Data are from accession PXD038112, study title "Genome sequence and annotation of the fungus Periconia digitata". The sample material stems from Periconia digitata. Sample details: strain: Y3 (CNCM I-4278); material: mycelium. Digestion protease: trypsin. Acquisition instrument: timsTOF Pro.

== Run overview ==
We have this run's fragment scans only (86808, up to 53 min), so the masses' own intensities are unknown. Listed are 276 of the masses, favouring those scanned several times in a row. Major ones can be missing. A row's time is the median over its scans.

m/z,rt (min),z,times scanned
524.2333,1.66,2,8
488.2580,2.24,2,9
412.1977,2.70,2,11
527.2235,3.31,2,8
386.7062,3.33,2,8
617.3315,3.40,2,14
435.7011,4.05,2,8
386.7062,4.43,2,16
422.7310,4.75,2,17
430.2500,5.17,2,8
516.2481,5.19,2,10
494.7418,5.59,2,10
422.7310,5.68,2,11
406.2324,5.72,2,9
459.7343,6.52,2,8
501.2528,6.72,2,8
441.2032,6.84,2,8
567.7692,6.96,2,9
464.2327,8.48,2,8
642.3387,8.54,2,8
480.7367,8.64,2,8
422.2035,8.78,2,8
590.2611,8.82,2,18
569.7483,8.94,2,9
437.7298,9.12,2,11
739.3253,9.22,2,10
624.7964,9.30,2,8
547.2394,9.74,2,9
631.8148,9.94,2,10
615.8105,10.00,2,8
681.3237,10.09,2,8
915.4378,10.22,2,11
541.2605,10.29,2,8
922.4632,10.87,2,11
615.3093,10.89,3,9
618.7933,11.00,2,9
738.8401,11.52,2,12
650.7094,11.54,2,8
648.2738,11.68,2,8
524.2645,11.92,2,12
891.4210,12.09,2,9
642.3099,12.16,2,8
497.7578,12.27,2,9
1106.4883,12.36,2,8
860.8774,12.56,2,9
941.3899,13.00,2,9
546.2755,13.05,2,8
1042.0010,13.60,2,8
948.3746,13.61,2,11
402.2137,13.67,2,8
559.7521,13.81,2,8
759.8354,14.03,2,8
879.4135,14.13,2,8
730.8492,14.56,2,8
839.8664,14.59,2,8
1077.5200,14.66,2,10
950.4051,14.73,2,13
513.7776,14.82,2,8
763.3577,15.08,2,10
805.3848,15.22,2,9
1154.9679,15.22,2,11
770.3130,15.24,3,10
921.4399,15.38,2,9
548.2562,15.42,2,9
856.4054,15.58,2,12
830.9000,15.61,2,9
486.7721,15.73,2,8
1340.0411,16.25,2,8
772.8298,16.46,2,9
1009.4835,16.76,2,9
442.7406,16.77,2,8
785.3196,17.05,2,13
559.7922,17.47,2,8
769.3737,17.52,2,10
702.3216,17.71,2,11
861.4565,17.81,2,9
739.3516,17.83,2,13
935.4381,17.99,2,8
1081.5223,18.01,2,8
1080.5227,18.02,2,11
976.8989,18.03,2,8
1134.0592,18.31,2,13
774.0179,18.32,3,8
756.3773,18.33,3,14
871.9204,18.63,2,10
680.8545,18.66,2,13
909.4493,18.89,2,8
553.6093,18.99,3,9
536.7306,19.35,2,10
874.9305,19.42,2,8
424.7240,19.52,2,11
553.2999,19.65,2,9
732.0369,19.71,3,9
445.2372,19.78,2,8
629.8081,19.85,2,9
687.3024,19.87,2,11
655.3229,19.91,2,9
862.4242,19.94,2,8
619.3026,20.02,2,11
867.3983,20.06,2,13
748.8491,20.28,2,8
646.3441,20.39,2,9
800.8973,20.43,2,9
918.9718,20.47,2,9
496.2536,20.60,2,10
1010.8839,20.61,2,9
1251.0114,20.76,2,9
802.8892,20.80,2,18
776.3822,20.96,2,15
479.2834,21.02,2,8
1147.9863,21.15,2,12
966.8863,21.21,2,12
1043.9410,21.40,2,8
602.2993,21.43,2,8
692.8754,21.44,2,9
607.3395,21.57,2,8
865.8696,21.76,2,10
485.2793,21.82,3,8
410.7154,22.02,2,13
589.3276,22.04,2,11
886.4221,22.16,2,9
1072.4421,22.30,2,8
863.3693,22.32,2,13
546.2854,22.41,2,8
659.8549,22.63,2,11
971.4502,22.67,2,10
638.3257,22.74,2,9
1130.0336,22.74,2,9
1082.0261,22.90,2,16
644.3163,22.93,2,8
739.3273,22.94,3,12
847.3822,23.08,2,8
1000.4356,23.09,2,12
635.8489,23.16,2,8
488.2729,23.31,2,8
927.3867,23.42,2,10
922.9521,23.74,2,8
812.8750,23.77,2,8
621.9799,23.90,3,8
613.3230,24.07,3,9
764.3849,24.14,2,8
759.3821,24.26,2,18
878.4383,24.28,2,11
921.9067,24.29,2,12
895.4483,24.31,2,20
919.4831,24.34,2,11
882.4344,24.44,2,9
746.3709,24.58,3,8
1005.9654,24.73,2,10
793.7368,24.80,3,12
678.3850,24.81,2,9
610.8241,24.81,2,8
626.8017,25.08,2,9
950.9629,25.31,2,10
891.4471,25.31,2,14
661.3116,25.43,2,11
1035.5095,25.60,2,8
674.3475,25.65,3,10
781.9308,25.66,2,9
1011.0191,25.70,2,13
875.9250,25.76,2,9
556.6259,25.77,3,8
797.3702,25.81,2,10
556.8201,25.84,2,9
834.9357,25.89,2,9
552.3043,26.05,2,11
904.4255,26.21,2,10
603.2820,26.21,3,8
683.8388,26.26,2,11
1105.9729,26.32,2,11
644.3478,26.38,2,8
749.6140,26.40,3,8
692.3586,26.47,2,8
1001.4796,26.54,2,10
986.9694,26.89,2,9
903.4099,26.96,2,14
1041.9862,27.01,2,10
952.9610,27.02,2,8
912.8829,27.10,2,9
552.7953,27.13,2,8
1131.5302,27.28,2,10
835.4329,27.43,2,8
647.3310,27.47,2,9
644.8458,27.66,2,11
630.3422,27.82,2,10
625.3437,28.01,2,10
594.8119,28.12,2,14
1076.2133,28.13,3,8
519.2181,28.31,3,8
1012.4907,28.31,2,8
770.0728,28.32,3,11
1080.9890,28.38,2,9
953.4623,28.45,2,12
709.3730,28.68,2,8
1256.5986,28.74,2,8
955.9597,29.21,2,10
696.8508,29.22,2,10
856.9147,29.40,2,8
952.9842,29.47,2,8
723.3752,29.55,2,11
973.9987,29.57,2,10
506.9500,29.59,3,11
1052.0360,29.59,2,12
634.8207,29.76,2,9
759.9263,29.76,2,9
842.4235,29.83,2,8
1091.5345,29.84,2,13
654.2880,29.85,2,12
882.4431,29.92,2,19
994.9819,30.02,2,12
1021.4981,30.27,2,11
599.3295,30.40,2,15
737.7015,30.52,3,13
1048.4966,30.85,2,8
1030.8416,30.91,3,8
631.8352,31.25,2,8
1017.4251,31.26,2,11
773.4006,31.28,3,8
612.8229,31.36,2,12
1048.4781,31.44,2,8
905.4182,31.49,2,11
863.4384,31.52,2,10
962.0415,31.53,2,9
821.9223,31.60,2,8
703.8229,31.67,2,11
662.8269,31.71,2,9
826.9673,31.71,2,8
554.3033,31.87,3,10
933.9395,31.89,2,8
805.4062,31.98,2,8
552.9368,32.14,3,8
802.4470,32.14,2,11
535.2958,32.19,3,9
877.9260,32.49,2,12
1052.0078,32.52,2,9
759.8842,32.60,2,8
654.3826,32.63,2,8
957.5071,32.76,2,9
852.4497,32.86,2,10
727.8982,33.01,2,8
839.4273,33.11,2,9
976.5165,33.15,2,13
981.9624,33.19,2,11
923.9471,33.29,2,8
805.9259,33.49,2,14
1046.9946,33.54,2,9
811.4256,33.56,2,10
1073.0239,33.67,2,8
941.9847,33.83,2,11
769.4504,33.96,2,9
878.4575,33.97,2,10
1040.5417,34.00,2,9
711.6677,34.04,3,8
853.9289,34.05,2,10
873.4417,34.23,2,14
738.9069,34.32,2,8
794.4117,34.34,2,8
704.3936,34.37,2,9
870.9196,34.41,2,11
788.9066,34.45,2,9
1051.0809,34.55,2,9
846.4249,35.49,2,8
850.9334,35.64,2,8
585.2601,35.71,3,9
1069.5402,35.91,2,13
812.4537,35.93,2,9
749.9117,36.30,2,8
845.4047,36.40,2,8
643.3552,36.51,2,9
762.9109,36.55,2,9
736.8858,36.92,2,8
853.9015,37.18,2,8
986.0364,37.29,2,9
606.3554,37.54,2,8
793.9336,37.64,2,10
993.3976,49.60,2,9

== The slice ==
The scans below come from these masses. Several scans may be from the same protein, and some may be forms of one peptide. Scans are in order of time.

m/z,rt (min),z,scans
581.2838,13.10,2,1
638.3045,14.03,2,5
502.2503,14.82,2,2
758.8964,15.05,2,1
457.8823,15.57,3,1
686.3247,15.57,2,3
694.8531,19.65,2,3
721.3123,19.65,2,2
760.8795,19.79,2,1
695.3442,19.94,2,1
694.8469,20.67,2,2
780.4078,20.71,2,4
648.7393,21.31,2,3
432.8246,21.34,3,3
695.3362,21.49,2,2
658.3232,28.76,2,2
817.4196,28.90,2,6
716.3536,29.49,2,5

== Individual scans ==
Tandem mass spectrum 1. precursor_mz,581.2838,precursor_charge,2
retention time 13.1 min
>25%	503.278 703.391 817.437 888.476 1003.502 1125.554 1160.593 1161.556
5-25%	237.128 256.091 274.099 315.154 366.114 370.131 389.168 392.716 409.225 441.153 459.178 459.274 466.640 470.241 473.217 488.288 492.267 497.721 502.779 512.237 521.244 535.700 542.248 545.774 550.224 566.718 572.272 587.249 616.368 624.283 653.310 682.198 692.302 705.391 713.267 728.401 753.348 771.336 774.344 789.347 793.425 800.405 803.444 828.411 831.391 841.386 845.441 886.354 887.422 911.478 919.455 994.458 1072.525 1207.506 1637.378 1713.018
Assignment: ASDANSLNIEK
Certainty: 99%
From: Transaldolase (PDIGIT_LOCUS14027, A0A9W4UTG1)
Matched peaks: y4 at 503.278, y5 at 616.368, y6 at 703.391, y7 at 817.437, y7(2+) at 409.225, y8 at 888.476, y9 at 1003.502, y10(2+) at 545.774, b3 at 274.099, b5 at 459.178, y7-NH3 at 800.405, y10-H2O at 1072.525, b3-H2O at 256.091

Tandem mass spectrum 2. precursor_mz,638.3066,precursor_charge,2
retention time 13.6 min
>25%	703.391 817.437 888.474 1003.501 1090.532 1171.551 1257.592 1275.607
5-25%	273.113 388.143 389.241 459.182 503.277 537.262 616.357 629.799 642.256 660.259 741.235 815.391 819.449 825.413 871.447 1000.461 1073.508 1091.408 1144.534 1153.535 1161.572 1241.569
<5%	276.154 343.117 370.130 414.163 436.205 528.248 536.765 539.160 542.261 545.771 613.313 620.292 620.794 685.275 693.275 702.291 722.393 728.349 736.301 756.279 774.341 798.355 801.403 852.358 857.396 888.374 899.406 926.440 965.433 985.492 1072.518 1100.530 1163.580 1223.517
Relative to scan 1, the neutral mass is about 114.05 Da heavier. The peaks in common include scan 1's y4, y5, y6, y7, y8, y9 and y10(2+). Moved by the same mass: scan 1's b3 to 388.143 (b4 here).
Assignment: NASDANSLNIEK
Certainty: 99%
From: Transaldolase (PDIGIT_LOCUS14027, A0A9W4UTG1)
Matched peaks: y2 at 276.154, y3 at 389.241, y4 at 503.277, y5 at 616.357, y6 at 703.391, y7 at 817.437, y8 at 888.474, y9 at 1003.501, y10 at 1090.532, y10(2+) at 545.771, y11 at 1161.572, b3 at 273.113, b4 at 388.143, b5 at 459.182, b7 at 660.259, b10 at 1000.461, y8-NH3 at 871.447, y9-H2O at 985.492, y10-H2O at 1072.518, y10-NH3 at 1073.508, y10-H2O(2+) at 536.765, y10-NH3(2+) at 537.262, y11-NH3 at 1144.534, b4-H2O at 370.130, b7-H2O at 642.256, precursor-NH3(2+) at 629.799, precursor at 1275.607

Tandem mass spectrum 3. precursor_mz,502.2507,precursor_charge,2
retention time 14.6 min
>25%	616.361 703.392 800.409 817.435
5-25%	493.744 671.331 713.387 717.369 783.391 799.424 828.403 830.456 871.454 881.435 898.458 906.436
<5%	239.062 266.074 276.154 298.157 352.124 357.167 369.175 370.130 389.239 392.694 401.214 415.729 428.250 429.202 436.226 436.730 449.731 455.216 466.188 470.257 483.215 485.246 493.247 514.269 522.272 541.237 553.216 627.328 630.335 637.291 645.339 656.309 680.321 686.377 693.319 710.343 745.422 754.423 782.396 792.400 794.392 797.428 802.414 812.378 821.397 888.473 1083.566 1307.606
Against scan 1, this peptide measures about 158.07 Da lighter. Shared peaks include that scan's y5, y6, y7 and y8.
Assignment: DANSLNIEK
Certainty: 99%
From: Transaldolase (PDIGIT_LOCUS14027, A0A9W4UTG1)
Matched peaks: y2 at 276.154, y3 at 389.239, y5 at 616.361, y6 at 703.392, y7 at 817.435, y8 at 888.473, y7-H2O at 799.424, y7-NH3 at 800.409, y8-NH3 at 871.454, y8-NH3(2+) at 436.226, b4-H2O at 370.130, b5-H2O at 483.215, b7-H2O at 710.343, precursor-H2O(2+) at 493.247, precursor-NH3(2+) at 493.744, int SLNI at 428.250, int LNIE at 470.257

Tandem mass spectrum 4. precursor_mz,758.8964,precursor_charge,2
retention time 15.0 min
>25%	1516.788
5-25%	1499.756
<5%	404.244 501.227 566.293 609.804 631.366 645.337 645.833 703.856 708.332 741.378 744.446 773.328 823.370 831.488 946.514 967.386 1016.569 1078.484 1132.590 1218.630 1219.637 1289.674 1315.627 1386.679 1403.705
Assignment: LNASDANSLNIEKK
Certainty: 99%
From: Transaldolase (PDIGIT_LOCUS14027, A0A9W4UTG1)
Matched peaks: y3 at 404.244, y5 at 631.366, y6 at 744.446, y7 at 831.488, y9 at 1016.569, y10(2+) at 566.293, y11 at 1218.630, y11(2+) at 609.804, y12 at 1289.674, y12(2+) at 645.337, y13 at 1403.705, b5 at 501.227, b8 at 773.328, y13-NH3 at 1386.679, precursor at 1516.788, y11 isotope at 1219.637

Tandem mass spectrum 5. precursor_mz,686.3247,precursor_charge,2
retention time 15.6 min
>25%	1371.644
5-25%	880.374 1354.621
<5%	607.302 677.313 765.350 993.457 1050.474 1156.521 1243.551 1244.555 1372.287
Assignment: KSYIDNEAEFR
Certainty: 99%
From: Transaldolase (PDIGIT_LOCUS14027, A0A9W4UTG1)
Matched peaks: y6 at 765.350, y7 at 880.374, y8 at 993.457, y9 at 1156.521, y10 at 1243.551, b5 at 607.302, b9 at 1050.474, precursor at 1371.644

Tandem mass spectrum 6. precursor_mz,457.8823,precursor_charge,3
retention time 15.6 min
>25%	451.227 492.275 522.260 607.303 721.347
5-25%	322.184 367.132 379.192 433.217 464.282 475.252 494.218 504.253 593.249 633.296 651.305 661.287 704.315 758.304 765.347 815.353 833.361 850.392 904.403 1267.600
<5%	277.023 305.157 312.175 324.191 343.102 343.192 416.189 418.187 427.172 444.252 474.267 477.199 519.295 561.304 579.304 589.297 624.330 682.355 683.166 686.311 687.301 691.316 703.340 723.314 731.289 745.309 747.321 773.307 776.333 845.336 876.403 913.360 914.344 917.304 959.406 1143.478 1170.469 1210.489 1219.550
Assignment: KSYIDNEAEFR
Certainty: 99%
From: Transaldolase (PDIGIT_LOCUS14027, A0A9W4UTG1)
Matched peaks: y2 at 322.184, y3 at 451.227, y4 at 522.260, y5 at 651.305, y6 at 765.347, b3 at 379.192, b4 at 492.275, b5 at 607.303, b6 at 721.347, b7 at 850.392, y2-NH3 at 305.157, y3-H2O at 433.217, y4-H2O at 504.253, y5-H2O at 633.296, b4-H2O at 474.267, b4-NH3 at 475.252, b5-H2O at 589.297, b6-H2O at 703.340, b6-NH3 at 704.315, b7-NH3 at 833.361, b8-NH3 at 904.403, a4 at 464.282

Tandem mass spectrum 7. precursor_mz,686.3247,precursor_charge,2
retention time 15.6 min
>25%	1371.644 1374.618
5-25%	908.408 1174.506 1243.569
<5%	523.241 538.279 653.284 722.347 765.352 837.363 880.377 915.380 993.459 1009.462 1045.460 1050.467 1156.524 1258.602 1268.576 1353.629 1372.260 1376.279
Same precursor as scan 5 and at about the same time. Recurring here: that scan's b9, y6, y7, y8, y9 and y10.
Assignment: KSYIDNEAEFR
Certainty: 90%
From: Transaldolase (PDIGIT_LOCUS14027, A0A9W4UTG1)
Matched peaks: y6 at 765.352, y7 at 880.377, y8 at 993.459, y9 at 1156.524, y10 at 1243.569, b9 at 1050.467, precursor at 1371.644

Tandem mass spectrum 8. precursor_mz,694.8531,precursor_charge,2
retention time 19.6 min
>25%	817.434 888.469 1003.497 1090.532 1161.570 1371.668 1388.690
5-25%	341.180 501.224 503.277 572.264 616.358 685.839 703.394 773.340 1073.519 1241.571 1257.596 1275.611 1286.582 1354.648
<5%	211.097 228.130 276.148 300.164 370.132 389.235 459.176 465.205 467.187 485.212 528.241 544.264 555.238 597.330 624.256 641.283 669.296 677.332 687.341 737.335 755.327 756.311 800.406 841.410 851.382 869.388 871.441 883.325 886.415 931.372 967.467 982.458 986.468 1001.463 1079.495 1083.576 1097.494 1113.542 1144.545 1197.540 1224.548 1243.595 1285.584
Against scan 2, the neutral mass is about 113.09 Da heavier. The peaks in common include scan 2's y4, y5, y6, y7, y8, y9, y10 and y11. Shifted by that mass: that scan's b4 to 501.224 (b5 here), b5 to 572.264 (b6 here), b7 to 773.340 (b8 here), b10 to 1113.542 (b11 here).
Assignment: LNASDANSLNIEK
Certainty: 99%
From: Transaldolase (PDIGIT_LOCUS14027, A0A9W4UTG1)
Matched peaks: y2 at 276.148, y3 at 389.235, y4 at 503.277, y5 at 616.358, y6 at 703.394, y7 at 817.434, y8 at 888.469, y9 at 1003.497, y10 at 1090.532, y11 at 1161.570, y12 at 1275.611, b2 at 228.130, b5 at 501.224, b6 at 572.264, b8 at 773.340, b9 at 886.415, b11 at 1113.542, y7-NH3 at 800.406, y8-NH3 at 871.441, y9-NH3 at 986.468, y10-NH3 at 1073.519, y11-NH3 at 1144.545, y12-H2O at 1257.596, b6-NH3 at 555.238, b8-H2O at 755.327, b8-NH3 at 756.311, b9-NH3 at 869.388, b10-H2O at 982.458, a6 at 544.264, precursor-H2O(2+) at 685.839, precursor at 1388.690

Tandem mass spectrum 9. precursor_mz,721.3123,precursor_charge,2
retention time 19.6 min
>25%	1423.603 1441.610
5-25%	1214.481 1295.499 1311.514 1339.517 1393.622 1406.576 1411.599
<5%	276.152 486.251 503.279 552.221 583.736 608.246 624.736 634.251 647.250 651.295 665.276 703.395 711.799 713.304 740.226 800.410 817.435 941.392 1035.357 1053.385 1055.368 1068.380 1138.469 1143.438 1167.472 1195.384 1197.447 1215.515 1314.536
Against scan 8, the neutral mass is about 52.92 Da heavier. Shared peaks include scan 8's y2, y4, y6 and y7. Shifted by that mass: that scan's y10 to 1143.438, y11 to 1214.481.
Assignment: LNASDANSLNIEK with an iron(III) ion in place of three protons (+52.911 Da) (unlocalised)
Certainty: 90%
From: Transaldolase (PDIGIT_LOCUS14027, A0A9W4UTG1)
Matched peaks: y2 at 276.152, y4 at 503.279, y6 at 703.395, y7 at 817.435, y10 at 1143.438, y11 at 1214.481, b10 at 1053.385, b12 at 1295.499, y4-NH3 at 486.251, y7-NH3 at 800.410, y11-NH3 at 1197.447, b10-H2O at 1035.357, precursor at 1441.610

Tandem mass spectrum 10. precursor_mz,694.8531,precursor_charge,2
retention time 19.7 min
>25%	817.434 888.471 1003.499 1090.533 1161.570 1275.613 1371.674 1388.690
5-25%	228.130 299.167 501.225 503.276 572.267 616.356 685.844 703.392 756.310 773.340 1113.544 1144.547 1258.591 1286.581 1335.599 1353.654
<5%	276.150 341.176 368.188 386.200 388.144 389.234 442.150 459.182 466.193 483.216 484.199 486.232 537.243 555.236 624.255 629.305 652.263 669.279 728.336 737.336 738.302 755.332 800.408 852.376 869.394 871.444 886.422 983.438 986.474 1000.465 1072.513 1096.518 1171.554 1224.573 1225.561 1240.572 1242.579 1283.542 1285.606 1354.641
The same precursor as scan 8 and at about the same time. Shared peaks include that scan's y5, y6, y7, y8, y9, y10, y11 and y12.
Assignment: LNASDANSLNIEK
Certainty: 99%
From: Transaldolase (PDIGIT_LOCUS14027, A0A9W4UTG1)
Matched peaks: y2 at 276.150, y3 at 389.234, y4 at 503.276, y5 at 616.356, y6 at 703.392, y7 at 817.434, y8 at 888.471, y9 at 1003.499, y10 at 1090.533, y11 at 1161.570, y12 at 1275.613, b2 at 228.130, b3 at 299.167, b4 at 386.200, b5 at 501.225, b6 at 572.267, b8 at 773.340, b9 at 886.422, b10 at 1000.465, b11 at 1113.544, b12 at 1242.579, y7-NH3 at 800.408, y8-NH3 at 871.444, y9-NH3 at 986.474, y10-H2O at 1072.513, y11-NH3 at 1144.547, y12-NH3 at 1258.591, y12-H2O(2+) at 629.305, b4-H2O at 368.188, b5-H2O at 483.216, b5-NH3 at 484.199, b6-NH3 at 555.236, b7-NH3 at 669.279, b8-H2O at 755.332, b8-NH3 at 756.310, b9-NH3 at 869.394, b10-NH3 at 983.438, b11-NH3 at 1096.518, b12-H2O at 1224.573, b12-NH3 at 1225.561, precursor-H2O(2+) at 685.844, precursor at 1388.690, int NASD at 388.144

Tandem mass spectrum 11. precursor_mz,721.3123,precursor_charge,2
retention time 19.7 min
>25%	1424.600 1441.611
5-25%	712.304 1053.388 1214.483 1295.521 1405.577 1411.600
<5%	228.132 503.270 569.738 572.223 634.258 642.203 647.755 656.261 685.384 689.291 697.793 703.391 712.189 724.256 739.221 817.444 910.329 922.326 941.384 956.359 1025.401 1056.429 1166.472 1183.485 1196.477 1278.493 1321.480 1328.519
The same precursor as scan 9 and at about the same time. Recurring here: that scan's b10, b12, y6, y7 and y11.
Assignment: LNASDANSLNIEK + an iron(III) ion in place of three protons (+52.911 Da) (site open)
Certainty: 90%
From: Transaldolase (PDIGIT_LOCUS14027, A0A9W4UTG1)
Matched peaks: y6 at 703.391, y7 at 817.444, y9 at 1056.429, y10(2+) at 572.223, y11 at 1214.483, y12 at 1328.519, b2 at 228.132, b7 at 739.221, b10 at 1053.388, b11 at 1166.472, b12 at 1295.521, y6-H2O at 685.384, y11-H2O at 1196.477, y12-NH3(2+) at 656.261, b9-NH3 at 922.326, b12-NH3 at 1278.493, precursor-H2O(2+) at 712.304, precursor at 1441.611

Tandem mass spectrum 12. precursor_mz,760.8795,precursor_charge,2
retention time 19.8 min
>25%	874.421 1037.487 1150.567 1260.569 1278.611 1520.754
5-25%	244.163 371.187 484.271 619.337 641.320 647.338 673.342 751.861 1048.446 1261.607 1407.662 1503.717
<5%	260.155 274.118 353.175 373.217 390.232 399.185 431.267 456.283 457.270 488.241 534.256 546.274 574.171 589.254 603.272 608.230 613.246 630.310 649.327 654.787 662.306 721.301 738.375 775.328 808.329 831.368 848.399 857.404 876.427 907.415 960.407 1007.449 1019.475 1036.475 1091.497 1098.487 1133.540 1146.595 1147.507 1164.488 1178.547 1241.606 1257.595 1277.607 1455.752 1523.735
Assignment: LEQLYNSQDSVPK
Certainty: 99%
From: Transaldolase (PDIGIT_LOCUS14027, A0A9W4UTG1)
Matched peaks: y2 at 244.163, y6 at 673.342, y8 at 874.421, y9 at 1037.487, y10 at 1150.567, y11 at 1278.611, y12 at 1407.662, b3 at 371.187, b4 at 484.271, b5 at 647.338, b7 at 848.399, b9 at 1091.497, b10 at 1178.547, b11 at 1277.607, y8-NH3 at 857.404, y9-H2O at 1019.475, y10-NH3 at 1133.540, y11-NH3 at 1261.607, b3-H2O at 353.175, b5-NH3 at 630.310, b7-NH3 at 831.368, b11-NH3 at 1260.569, a5 at 619.337, precursor-H2O(2+) at 751.861, precursor at 1520.754, int DSVP at 399.185

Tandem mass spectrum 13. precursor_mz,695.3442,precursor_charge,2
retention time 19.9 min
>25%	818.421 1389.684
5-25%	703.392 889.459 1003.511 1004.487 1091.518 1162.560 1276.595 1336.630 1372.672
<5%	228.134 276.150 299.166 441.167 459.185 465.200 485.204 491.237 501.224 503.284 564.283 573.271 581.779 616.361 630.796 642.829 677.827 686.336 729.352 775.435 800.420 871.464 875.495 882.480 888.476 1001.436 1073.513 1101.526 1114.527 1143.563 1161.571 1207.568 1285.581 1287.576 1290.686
Relative to scan 8, this peptide measures about 0.98 Da heavier. Recurring here: that scan's b2, b5, y2, y4, y5 and y6. Shifted by that mass: that scan's b11 to 1114.527, y7 to 818.421, y8 to 889.459, y9 to 1004.487, y10 to 1091.518.
Assignment: LNASDAN[Deamidated]SLNIEK
Certainty: 99%
From: Transaldolase (PDIGIT_LOCUS14027, A0A9W4UTG1)
Matched peaks: y2 at 276.150, y4 at 503.284, y5 at 616.361, y6 at 703.392, y7 at 818.421, y8 at 889.459, y9 at 1004.487, y10 at 1091.518, y11 at 1162.560, y11(2+) at 581.779, y12 at 1276.595, b2 at 228.134, b3 at 299.166, b5 at 501.224, b10 at 1001.436, b11 at 1114.527, y7-H2O at 800.420, y8-H2O at 871.464, y10-H2O at 1073.513, y11-NH3(2+) at 573.271, precursor-H2O(2+) at 686.336, precursor at 1389.684

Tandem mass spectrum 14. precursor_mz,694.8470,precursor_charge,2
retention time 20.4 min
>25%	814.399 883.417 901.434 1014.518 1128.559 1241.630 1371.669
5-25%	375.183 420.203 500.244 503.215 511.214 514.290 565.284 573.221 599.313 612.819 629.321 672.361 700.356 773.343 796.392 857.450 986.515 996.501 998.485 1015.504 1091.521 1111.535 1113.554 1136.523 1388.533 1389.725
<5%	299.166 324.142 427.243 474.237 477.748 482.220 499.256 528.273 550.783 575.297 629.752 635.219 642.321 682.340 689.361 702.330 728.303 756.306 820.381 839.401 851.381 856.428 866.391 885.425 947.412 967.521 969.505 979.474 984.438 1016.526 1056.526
Assignment: KLNASDANSLNIE
Certainty: 99%
From: Transaldolase (PDIGIT_LOCUS14027, A0A9W4UTG1)
Matched peaks: y3 at 375.183, y5 at 575.297, b5 at 514.290, b6 at 629.321, b7 at 700.356, b8 at 814.399, b9 at 901.434, b10 at 1014.518, b11 at 1128.559, b12 at 1241.630, b7-H2O at 682.340, b8-H2O at 796.392, b9-H2O at 883.417, b10-H2O at 996.501, b10-NH3(2+) at 499.256, b11-NH3 at 1111.535, b12-NH3(2+) at 612.819, a7 at 672.361, a10 at 986.515

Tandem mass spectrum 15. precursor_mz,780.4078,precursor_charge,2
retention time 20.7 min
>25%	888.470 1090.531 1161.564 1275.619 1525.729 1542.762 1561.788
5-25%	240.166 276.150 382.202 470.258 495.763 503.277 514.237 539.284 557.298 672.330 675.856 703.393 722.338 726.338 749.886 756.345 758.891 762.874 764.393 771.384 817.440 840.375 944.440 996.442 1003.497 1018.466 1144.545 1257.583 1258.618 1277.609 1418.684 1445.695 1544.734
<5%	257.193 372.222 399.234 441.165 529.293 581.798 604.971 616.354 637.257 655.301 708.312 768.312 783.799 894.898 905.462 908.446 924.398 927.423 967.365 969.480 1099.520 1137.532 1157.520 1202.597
Compared with scan 8, this peptide measures about 171.11 Da heavier. Shared peaks include that scan's y5, y6, y7, y8, y9, y10, y11 and y12. Shifted by that mass: scan 8's b2 to 399.234 (b3 here), b5 to 672.330 (b6 here), b8 to 944.440 (b9 here).
Assignment: [Carbamyl]-KLNASDANSLNIEK
Certainty: 85%
From: Transaldolase (PDIGIT_LOCUS14027, A0A9W4UTG1)
Matched peaks: y2 at 276.150, y4 at 503.277, y5 at 616.354, y6 at 703.393, y7 at 817.440, y8 at 888.470, y9 at 1003.497, y10 at 1090.531, y11 at 1161.564, y12 at 1275.619, b3 at 399.234, b5 at 557.298, b6 at 672.330, b9 at 944.440, y11-NH3 at 1144.545, y12-H2O at 1257.583, b3-NH3 at 382.202, b5-H2O at 539.284, b6-NH3 at 655.301, b7-NH3 at 726.338, b8-NH3 at 840.375, b9-NH3 at 927.423, a2 at 257.193, precursor-H2O(2+) at 771.384, int LNIE at 470.258

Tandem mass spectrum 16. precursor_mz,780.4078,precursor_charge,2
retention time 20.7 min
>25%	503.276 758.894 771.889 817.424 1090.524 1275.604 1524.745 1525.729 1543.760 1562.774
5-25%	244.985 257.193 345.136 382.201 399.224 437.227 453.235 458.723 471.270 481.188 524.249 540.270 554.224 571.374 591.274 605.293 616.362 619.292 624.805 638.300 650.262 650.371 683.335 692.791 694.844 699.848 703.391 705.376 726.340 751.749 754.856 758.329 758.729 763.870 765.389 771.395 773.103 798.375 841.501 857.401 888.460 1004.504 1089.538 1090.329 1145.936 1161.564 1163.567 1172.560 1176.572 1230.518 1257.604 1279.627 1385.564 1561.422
Same precursor as scan 15 and at about the same time. The peaks in common include that scan's y4, y5, y6, y7, y8, y10, y11 and y12.
Assignment: [Carbamyl]-KLNASDANSLNIEK
Certainty: 85%
From: Transaldolase (PDIGIT_LOCUS14027, A0A9W4UTG1)
Matched peaks: y4 at 503.276, y5 at 616.362, y6 at 703.391, y7 at 817.424, y8 at 888.460, y10 at 1090.524, y11 at 1161.564, y12 at 1275.604, y12(2+) at 638.300, y13(2+) at 694.844, b8 at 857.401, b3-NH3 at 382.201, b5-NH3 at 540.270, b7-NH3 at 726.340, a2 at 257.193, precursor-H2O(2+) at 771.395, precursor-NH3(2+) at 771.889, int ASDA at 345.136

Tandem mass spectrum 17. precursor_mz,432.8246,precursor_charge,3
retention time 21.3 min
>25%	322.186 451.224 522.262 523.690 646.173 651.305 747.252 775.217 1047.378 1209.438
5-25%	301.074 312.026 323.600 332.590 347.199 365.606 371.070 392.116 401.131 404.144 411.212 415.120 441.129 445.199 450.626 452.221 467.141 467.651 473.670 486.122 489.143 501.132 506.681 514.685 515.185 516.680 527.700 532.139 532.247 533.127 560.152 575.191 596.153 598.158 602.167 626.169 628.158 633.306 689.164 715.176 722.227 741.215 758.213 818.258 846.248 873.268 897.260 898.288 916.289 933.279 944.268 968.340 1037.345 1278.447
Relative to scan 6, the neutral mass is about 75.17 Da lighter. Recurring here: scan 6's y2, y3, y4 and y5. Shifted by that mass: scan 6's b6 to 646.173 (b5 here), b7 to 775.217 (b6 here).
Assignment: SYIDNEAEFR and an iron(III) ion in place of three protons (+52.911 Da), position not fixed by the fragments
Certainty: 90%
From: Transaldolase (PDIGIT_LOCUS14027, A0A9W4UTG1)
Matched peaks: y2 at 322.186, y3 at 451.224, y4 at 522.262, y5 at 651.305, y7 at 933.279, y7(2+) at 467.141, y8(2+) at 523.690, y9 at 1209.438, b5 at 646.173, b6 at 775.217, b7 at 846.248, y5-H2O at 633.306, y8-H2O(2+) at 514.685, y8-NH3(2+) at 515.185, b5-H2O at 628.158

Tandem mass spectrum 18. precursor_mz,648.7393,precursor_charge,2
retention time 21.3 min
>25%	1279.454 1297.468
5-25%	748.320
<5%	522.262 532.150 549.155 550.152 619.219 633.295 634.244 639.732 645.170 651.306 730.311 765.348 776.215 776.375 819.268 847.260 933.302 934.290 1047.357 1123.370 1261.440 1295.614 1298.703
Assignment: SYIDNEAEFR and an iron(III) ion in place of three protons (+52.911 Da), position not fixed by the fragments
Certainty: 40%
From: Transaldolase (PDIGIT_LOCUS14027, A0A9W4UTG1), if the peptide is right
Matched peaks: y4 at 522.262, y5 at 651.306, y6 at 765.348, y7 at 933.302, y5-H2O at 633.295, y6-NH3 at 748.320, precursor-H2O(2+) at 639.732

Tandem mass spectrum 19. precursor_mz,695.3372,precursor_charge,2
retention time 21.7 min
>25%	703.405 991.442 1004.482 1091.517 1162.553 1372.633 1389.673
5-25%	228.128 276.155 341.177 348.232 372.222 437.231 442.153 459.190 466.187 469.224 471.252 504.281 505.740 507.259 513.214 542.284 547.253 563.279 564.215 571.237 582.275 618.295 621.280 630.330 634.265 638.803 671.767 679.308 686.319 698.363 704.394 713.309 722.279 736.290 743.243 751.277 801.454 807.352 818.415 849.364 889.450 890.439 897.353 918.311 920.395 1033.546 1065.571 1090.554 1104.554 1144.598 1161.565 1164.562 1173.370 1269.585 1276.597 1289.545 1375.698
The same precursor as scan 13, but 2 min later. The peaks in common include scan 13's y2, y6, y7, y8, y9, y10, y11 and y12.
Assignment: LNASDAN[Deamidated]SLNIEK
Certainty: 95%
From: Transaldolase (PDIGIT_LOCUS14027, A0A9W4UTG1)
Matched peaks: y2 at 276.155, y6 at 703.405, y7 at 818.415, y8 at 889.450, y9 at 1004.482, y10 at 1091.517, y11 at 1162.553, y12 at 1276.597, y12(2+) at 638.803, precursor at 1389.673

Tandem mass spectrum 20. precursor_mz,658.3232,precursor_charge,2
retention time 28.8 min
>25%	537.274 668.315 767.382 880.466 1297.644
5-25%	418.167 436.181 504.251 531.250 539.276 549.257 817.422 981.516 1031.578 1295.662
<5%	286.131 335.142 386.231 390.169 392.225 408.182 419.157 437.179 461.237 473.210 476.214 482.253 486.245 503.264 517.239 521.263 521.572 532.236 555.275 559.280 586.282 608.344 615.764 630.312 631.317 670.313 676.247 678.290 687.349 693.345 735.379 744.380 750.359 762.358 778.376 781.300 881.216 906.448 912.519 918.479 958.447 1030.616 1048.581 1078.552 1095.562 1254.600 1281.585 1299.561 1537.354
Assignment: GYNTIVMGASFR
Certainty: 99%
From: Transaldolase (PDIGIT_LOCUS14027, A0A9W4UTG1)
Matched peaks: y5 at 537.274, y6 at 668.315, y7 at 767.382, y8 at 880.466, y9 at 981.516, y10 at 1095.562, b4 at 436.181, b5 at 549.257, y7-NH3 at 750.359, y9-H2O(2+) at 482.253, y10-H2O(2+) at 539.276, b4-H2O at 418.167, b4-NH3 at 419.157, b5-H2O at 531.250, b5-NH3 at 532.236

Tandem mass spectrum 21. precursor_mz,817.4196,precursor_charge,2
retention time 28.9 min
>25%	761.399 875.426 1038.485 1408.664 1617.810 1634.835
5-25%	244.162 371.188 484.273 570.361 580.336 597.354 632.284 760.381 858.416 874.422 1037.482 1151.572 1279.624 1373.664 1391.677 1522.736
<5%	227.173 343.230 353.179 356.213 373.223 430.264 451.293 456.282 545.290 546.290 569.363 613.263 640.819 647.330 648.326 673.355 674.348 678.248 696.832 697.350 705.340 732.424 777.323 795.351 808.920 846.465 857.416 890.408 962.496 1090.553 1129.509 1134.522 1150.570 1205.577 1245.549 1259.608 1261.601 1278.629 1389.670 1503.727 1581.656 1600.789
Against scan 12, the neutral mass is about 113.08 Da heavier. Recurring here: that scan's y2, y6, y8, y9, y10 and y11. Shifted by that mass: that scan's b3 to 484.273 (b4 here), b4 to 597.354 (b5 here).
Assignment: LLEQLYNSQDSVPK
Certainty: 99%
From: Transaldolase (PDIGIT_LOCUS14027, A0A9W4UTG1)
Matched peaks: y2 at 244.162, y3 at 343.230, y4 at 430.264, y5 at 545.290, y6 at 673.355, y7 at 760.381, y8 at 874.422, y9 at 1037.482, y10 at 1150.570, y11 at 1278.629, b2 at 227.173, b3 at 356.213, b4 at 484.273, b5 at 597.354, y11-NH3 at 1261.601, y12-H2O at 1389.670, y13-NH3 at 1503.727, b5-NH3 at 580.336, b12-NH3 at 1373.664, a4 at 456.282, a5 at 569.363, precursor-NH3(2+) at 808.920, int LEQ-H2O at 353.179, int LEQ at 371.188

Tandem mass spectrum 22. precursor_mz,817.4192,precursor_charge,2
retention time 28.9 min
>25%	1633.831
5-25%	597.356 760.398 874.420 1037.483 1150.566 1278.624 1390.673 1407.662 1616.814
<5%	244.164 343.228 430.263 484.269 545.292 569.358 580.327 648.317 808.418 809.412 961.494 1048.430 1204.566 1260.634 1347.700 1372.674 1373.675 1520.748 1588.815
Same precursor as scan 21 and at about the same time. The peaks in common include scan 21's y2, y3, y4, y5, y8, y9, y10 and y11.
Assignment: LLEQLYNSQDSVPK
Certainty: 99%
From: Transaldolase (PDIGIT_LOCUS14027, A0A9W4UTG1)
Matched peaks: y2 at 244.164, y3 at 343.228, y4 at 430.263, y5 at 545.292, y8 at 874.420, y9 at 1037.483, y10 at 1150.566, y11 at 1278.624, y12 at 1407.662, y13 at 1520.748, b4 at 484.269, b5 at 597.356, b8 at 961.494, b10 at 1204.566, b12 at 1390.673, b5-NH3 at 580.327, b12-H2O at 1372.674, a5 at 569.358, precursor-H2O(2+) at 808.418, precursor at 1633.831, b12-H2O isotope at 1373.675

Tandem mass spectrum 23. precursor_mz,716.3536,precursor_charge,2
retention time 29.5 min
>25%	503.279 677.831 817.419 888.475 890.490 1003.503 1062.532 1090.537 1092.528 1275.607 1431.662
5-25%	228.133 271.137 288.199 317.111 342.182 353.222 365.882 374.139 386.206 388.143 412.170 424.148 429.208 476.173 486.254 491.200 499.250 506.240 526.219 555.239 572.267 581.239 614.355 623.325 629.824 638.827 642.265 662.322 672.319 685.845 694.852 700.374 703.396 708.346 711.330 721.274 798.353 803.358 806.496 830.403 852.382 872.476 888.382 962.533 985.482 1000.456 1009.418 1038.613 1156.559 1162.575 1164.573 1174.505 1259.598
Relative to scan 8, the neutral mass is about 43.00 Da heavier. The peaks in common include scan 8's y4, y6, y8, y9, y10 and y12. Shifted by that mass: that scan's b2 to 271.137, b11 to 1156.559.
Assignment: [Carbamyl]-LNASDANSLNIEK
Certainty: 90%
From: Transaldolase (PDIGIT_LOCUS14027, A0A9W4UTG1)
Matched peaks: y4 at 503.279, y6 at 703.396, y8 at 888.475, y9 at 1003.503, y10 at 1090.537, y12 at 1275.607, b2 at 271.137, b3 at 342.182, b4 at 429.208, b11 at 1156.559, y4-NH3 at 486.254, y9-H2O at 985.482, b5-H2O at 526.219, int NASD at 388.143

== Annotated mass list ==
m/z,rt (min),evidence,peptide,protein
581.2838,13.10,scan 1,ASDANSLNIEK,Transaldolase (A0A9W4UTG1)
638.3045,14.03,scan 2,NASDANSLNIEK,Transaldolase (A0A9W4UTG1)
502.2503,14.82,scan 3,DANSLNIEK,Transaldolase (A0A9W4UTG1)
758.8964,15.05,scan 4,LNASDANSLNIEKK,Transaldolase (A0A9W4UTG1)
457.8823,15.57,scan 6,KSYIDNEAEFR,Transaldolase (A0A9W4UTG1)
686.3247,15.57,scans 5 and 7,KSYIDNEAEFR,Transaldolase (A0A9W4UTG1)
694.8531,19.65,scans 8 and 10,LNASDANSLNIEK,Transaldolase (A0A9W4UTG1)
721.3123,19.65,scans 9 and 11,LNASDANSLNIEK with an iron(III) ion in place of three protons (+52.911 Da); the site is not settled,Transaldolase (A0A9W4UTG1)
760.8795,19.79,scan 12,LEQLYNSQDSVPK,Transaldolase (A0A9W4UTG1)
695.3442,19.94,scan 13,LNASDAN[Deamidated]SLNIEK,Transaldolase (A0A9W4UTG1)
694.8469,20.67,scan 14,KLNASDANSLNIE,Transaldolase (A0A9W4UTG1)
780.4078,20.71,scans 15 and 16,[Carbamyl]-KLNASDANSLNIEK,Transaldolase (A0A9W4UTG1)
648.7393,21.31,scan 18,SYIDNEAEFR + an iron(III) ion in place of three protons (+52.911 Da) (site open) (only a guess),"Transaldolase (A0A9W4UTG1), if the peptide is right"
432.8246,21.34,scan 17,SYIDNEAEFR + an iron(III) ion in place of three protons (+52.911 Da) (site open),Transaldolase (A0A9W4UTG1)
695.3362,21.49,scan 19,LNASDAN[Deamidated]SLNIEK,Transaldolase (A0A9W4UTG1)
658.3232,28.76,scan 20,GYNTIVMGASFR,Transaldolase (A0A9W4UTG1)
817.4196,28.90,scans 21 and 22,LLEQLYNSQDSVPK,Transaldolase (A0A9W4UTG1)
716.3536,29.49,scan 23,[Carbamyl]-LNASDANSLNIEK,Transaldolase (A0A9W4UTG1)

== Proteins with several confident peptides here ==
- Scans 1, 2, 3, 4, 5, 6, 7, 8, 9, 10, 11, 12, 13, 14, 15, 16, 17, 19, 20, 21, 22 and 23: 12 peptides of Transaldolase (PDIGIT_LOCUS14027, A0A9W4UTG1). These scans cover residues 218-229 and 249-287 of its 324 residues. Scan 18 may belong here too.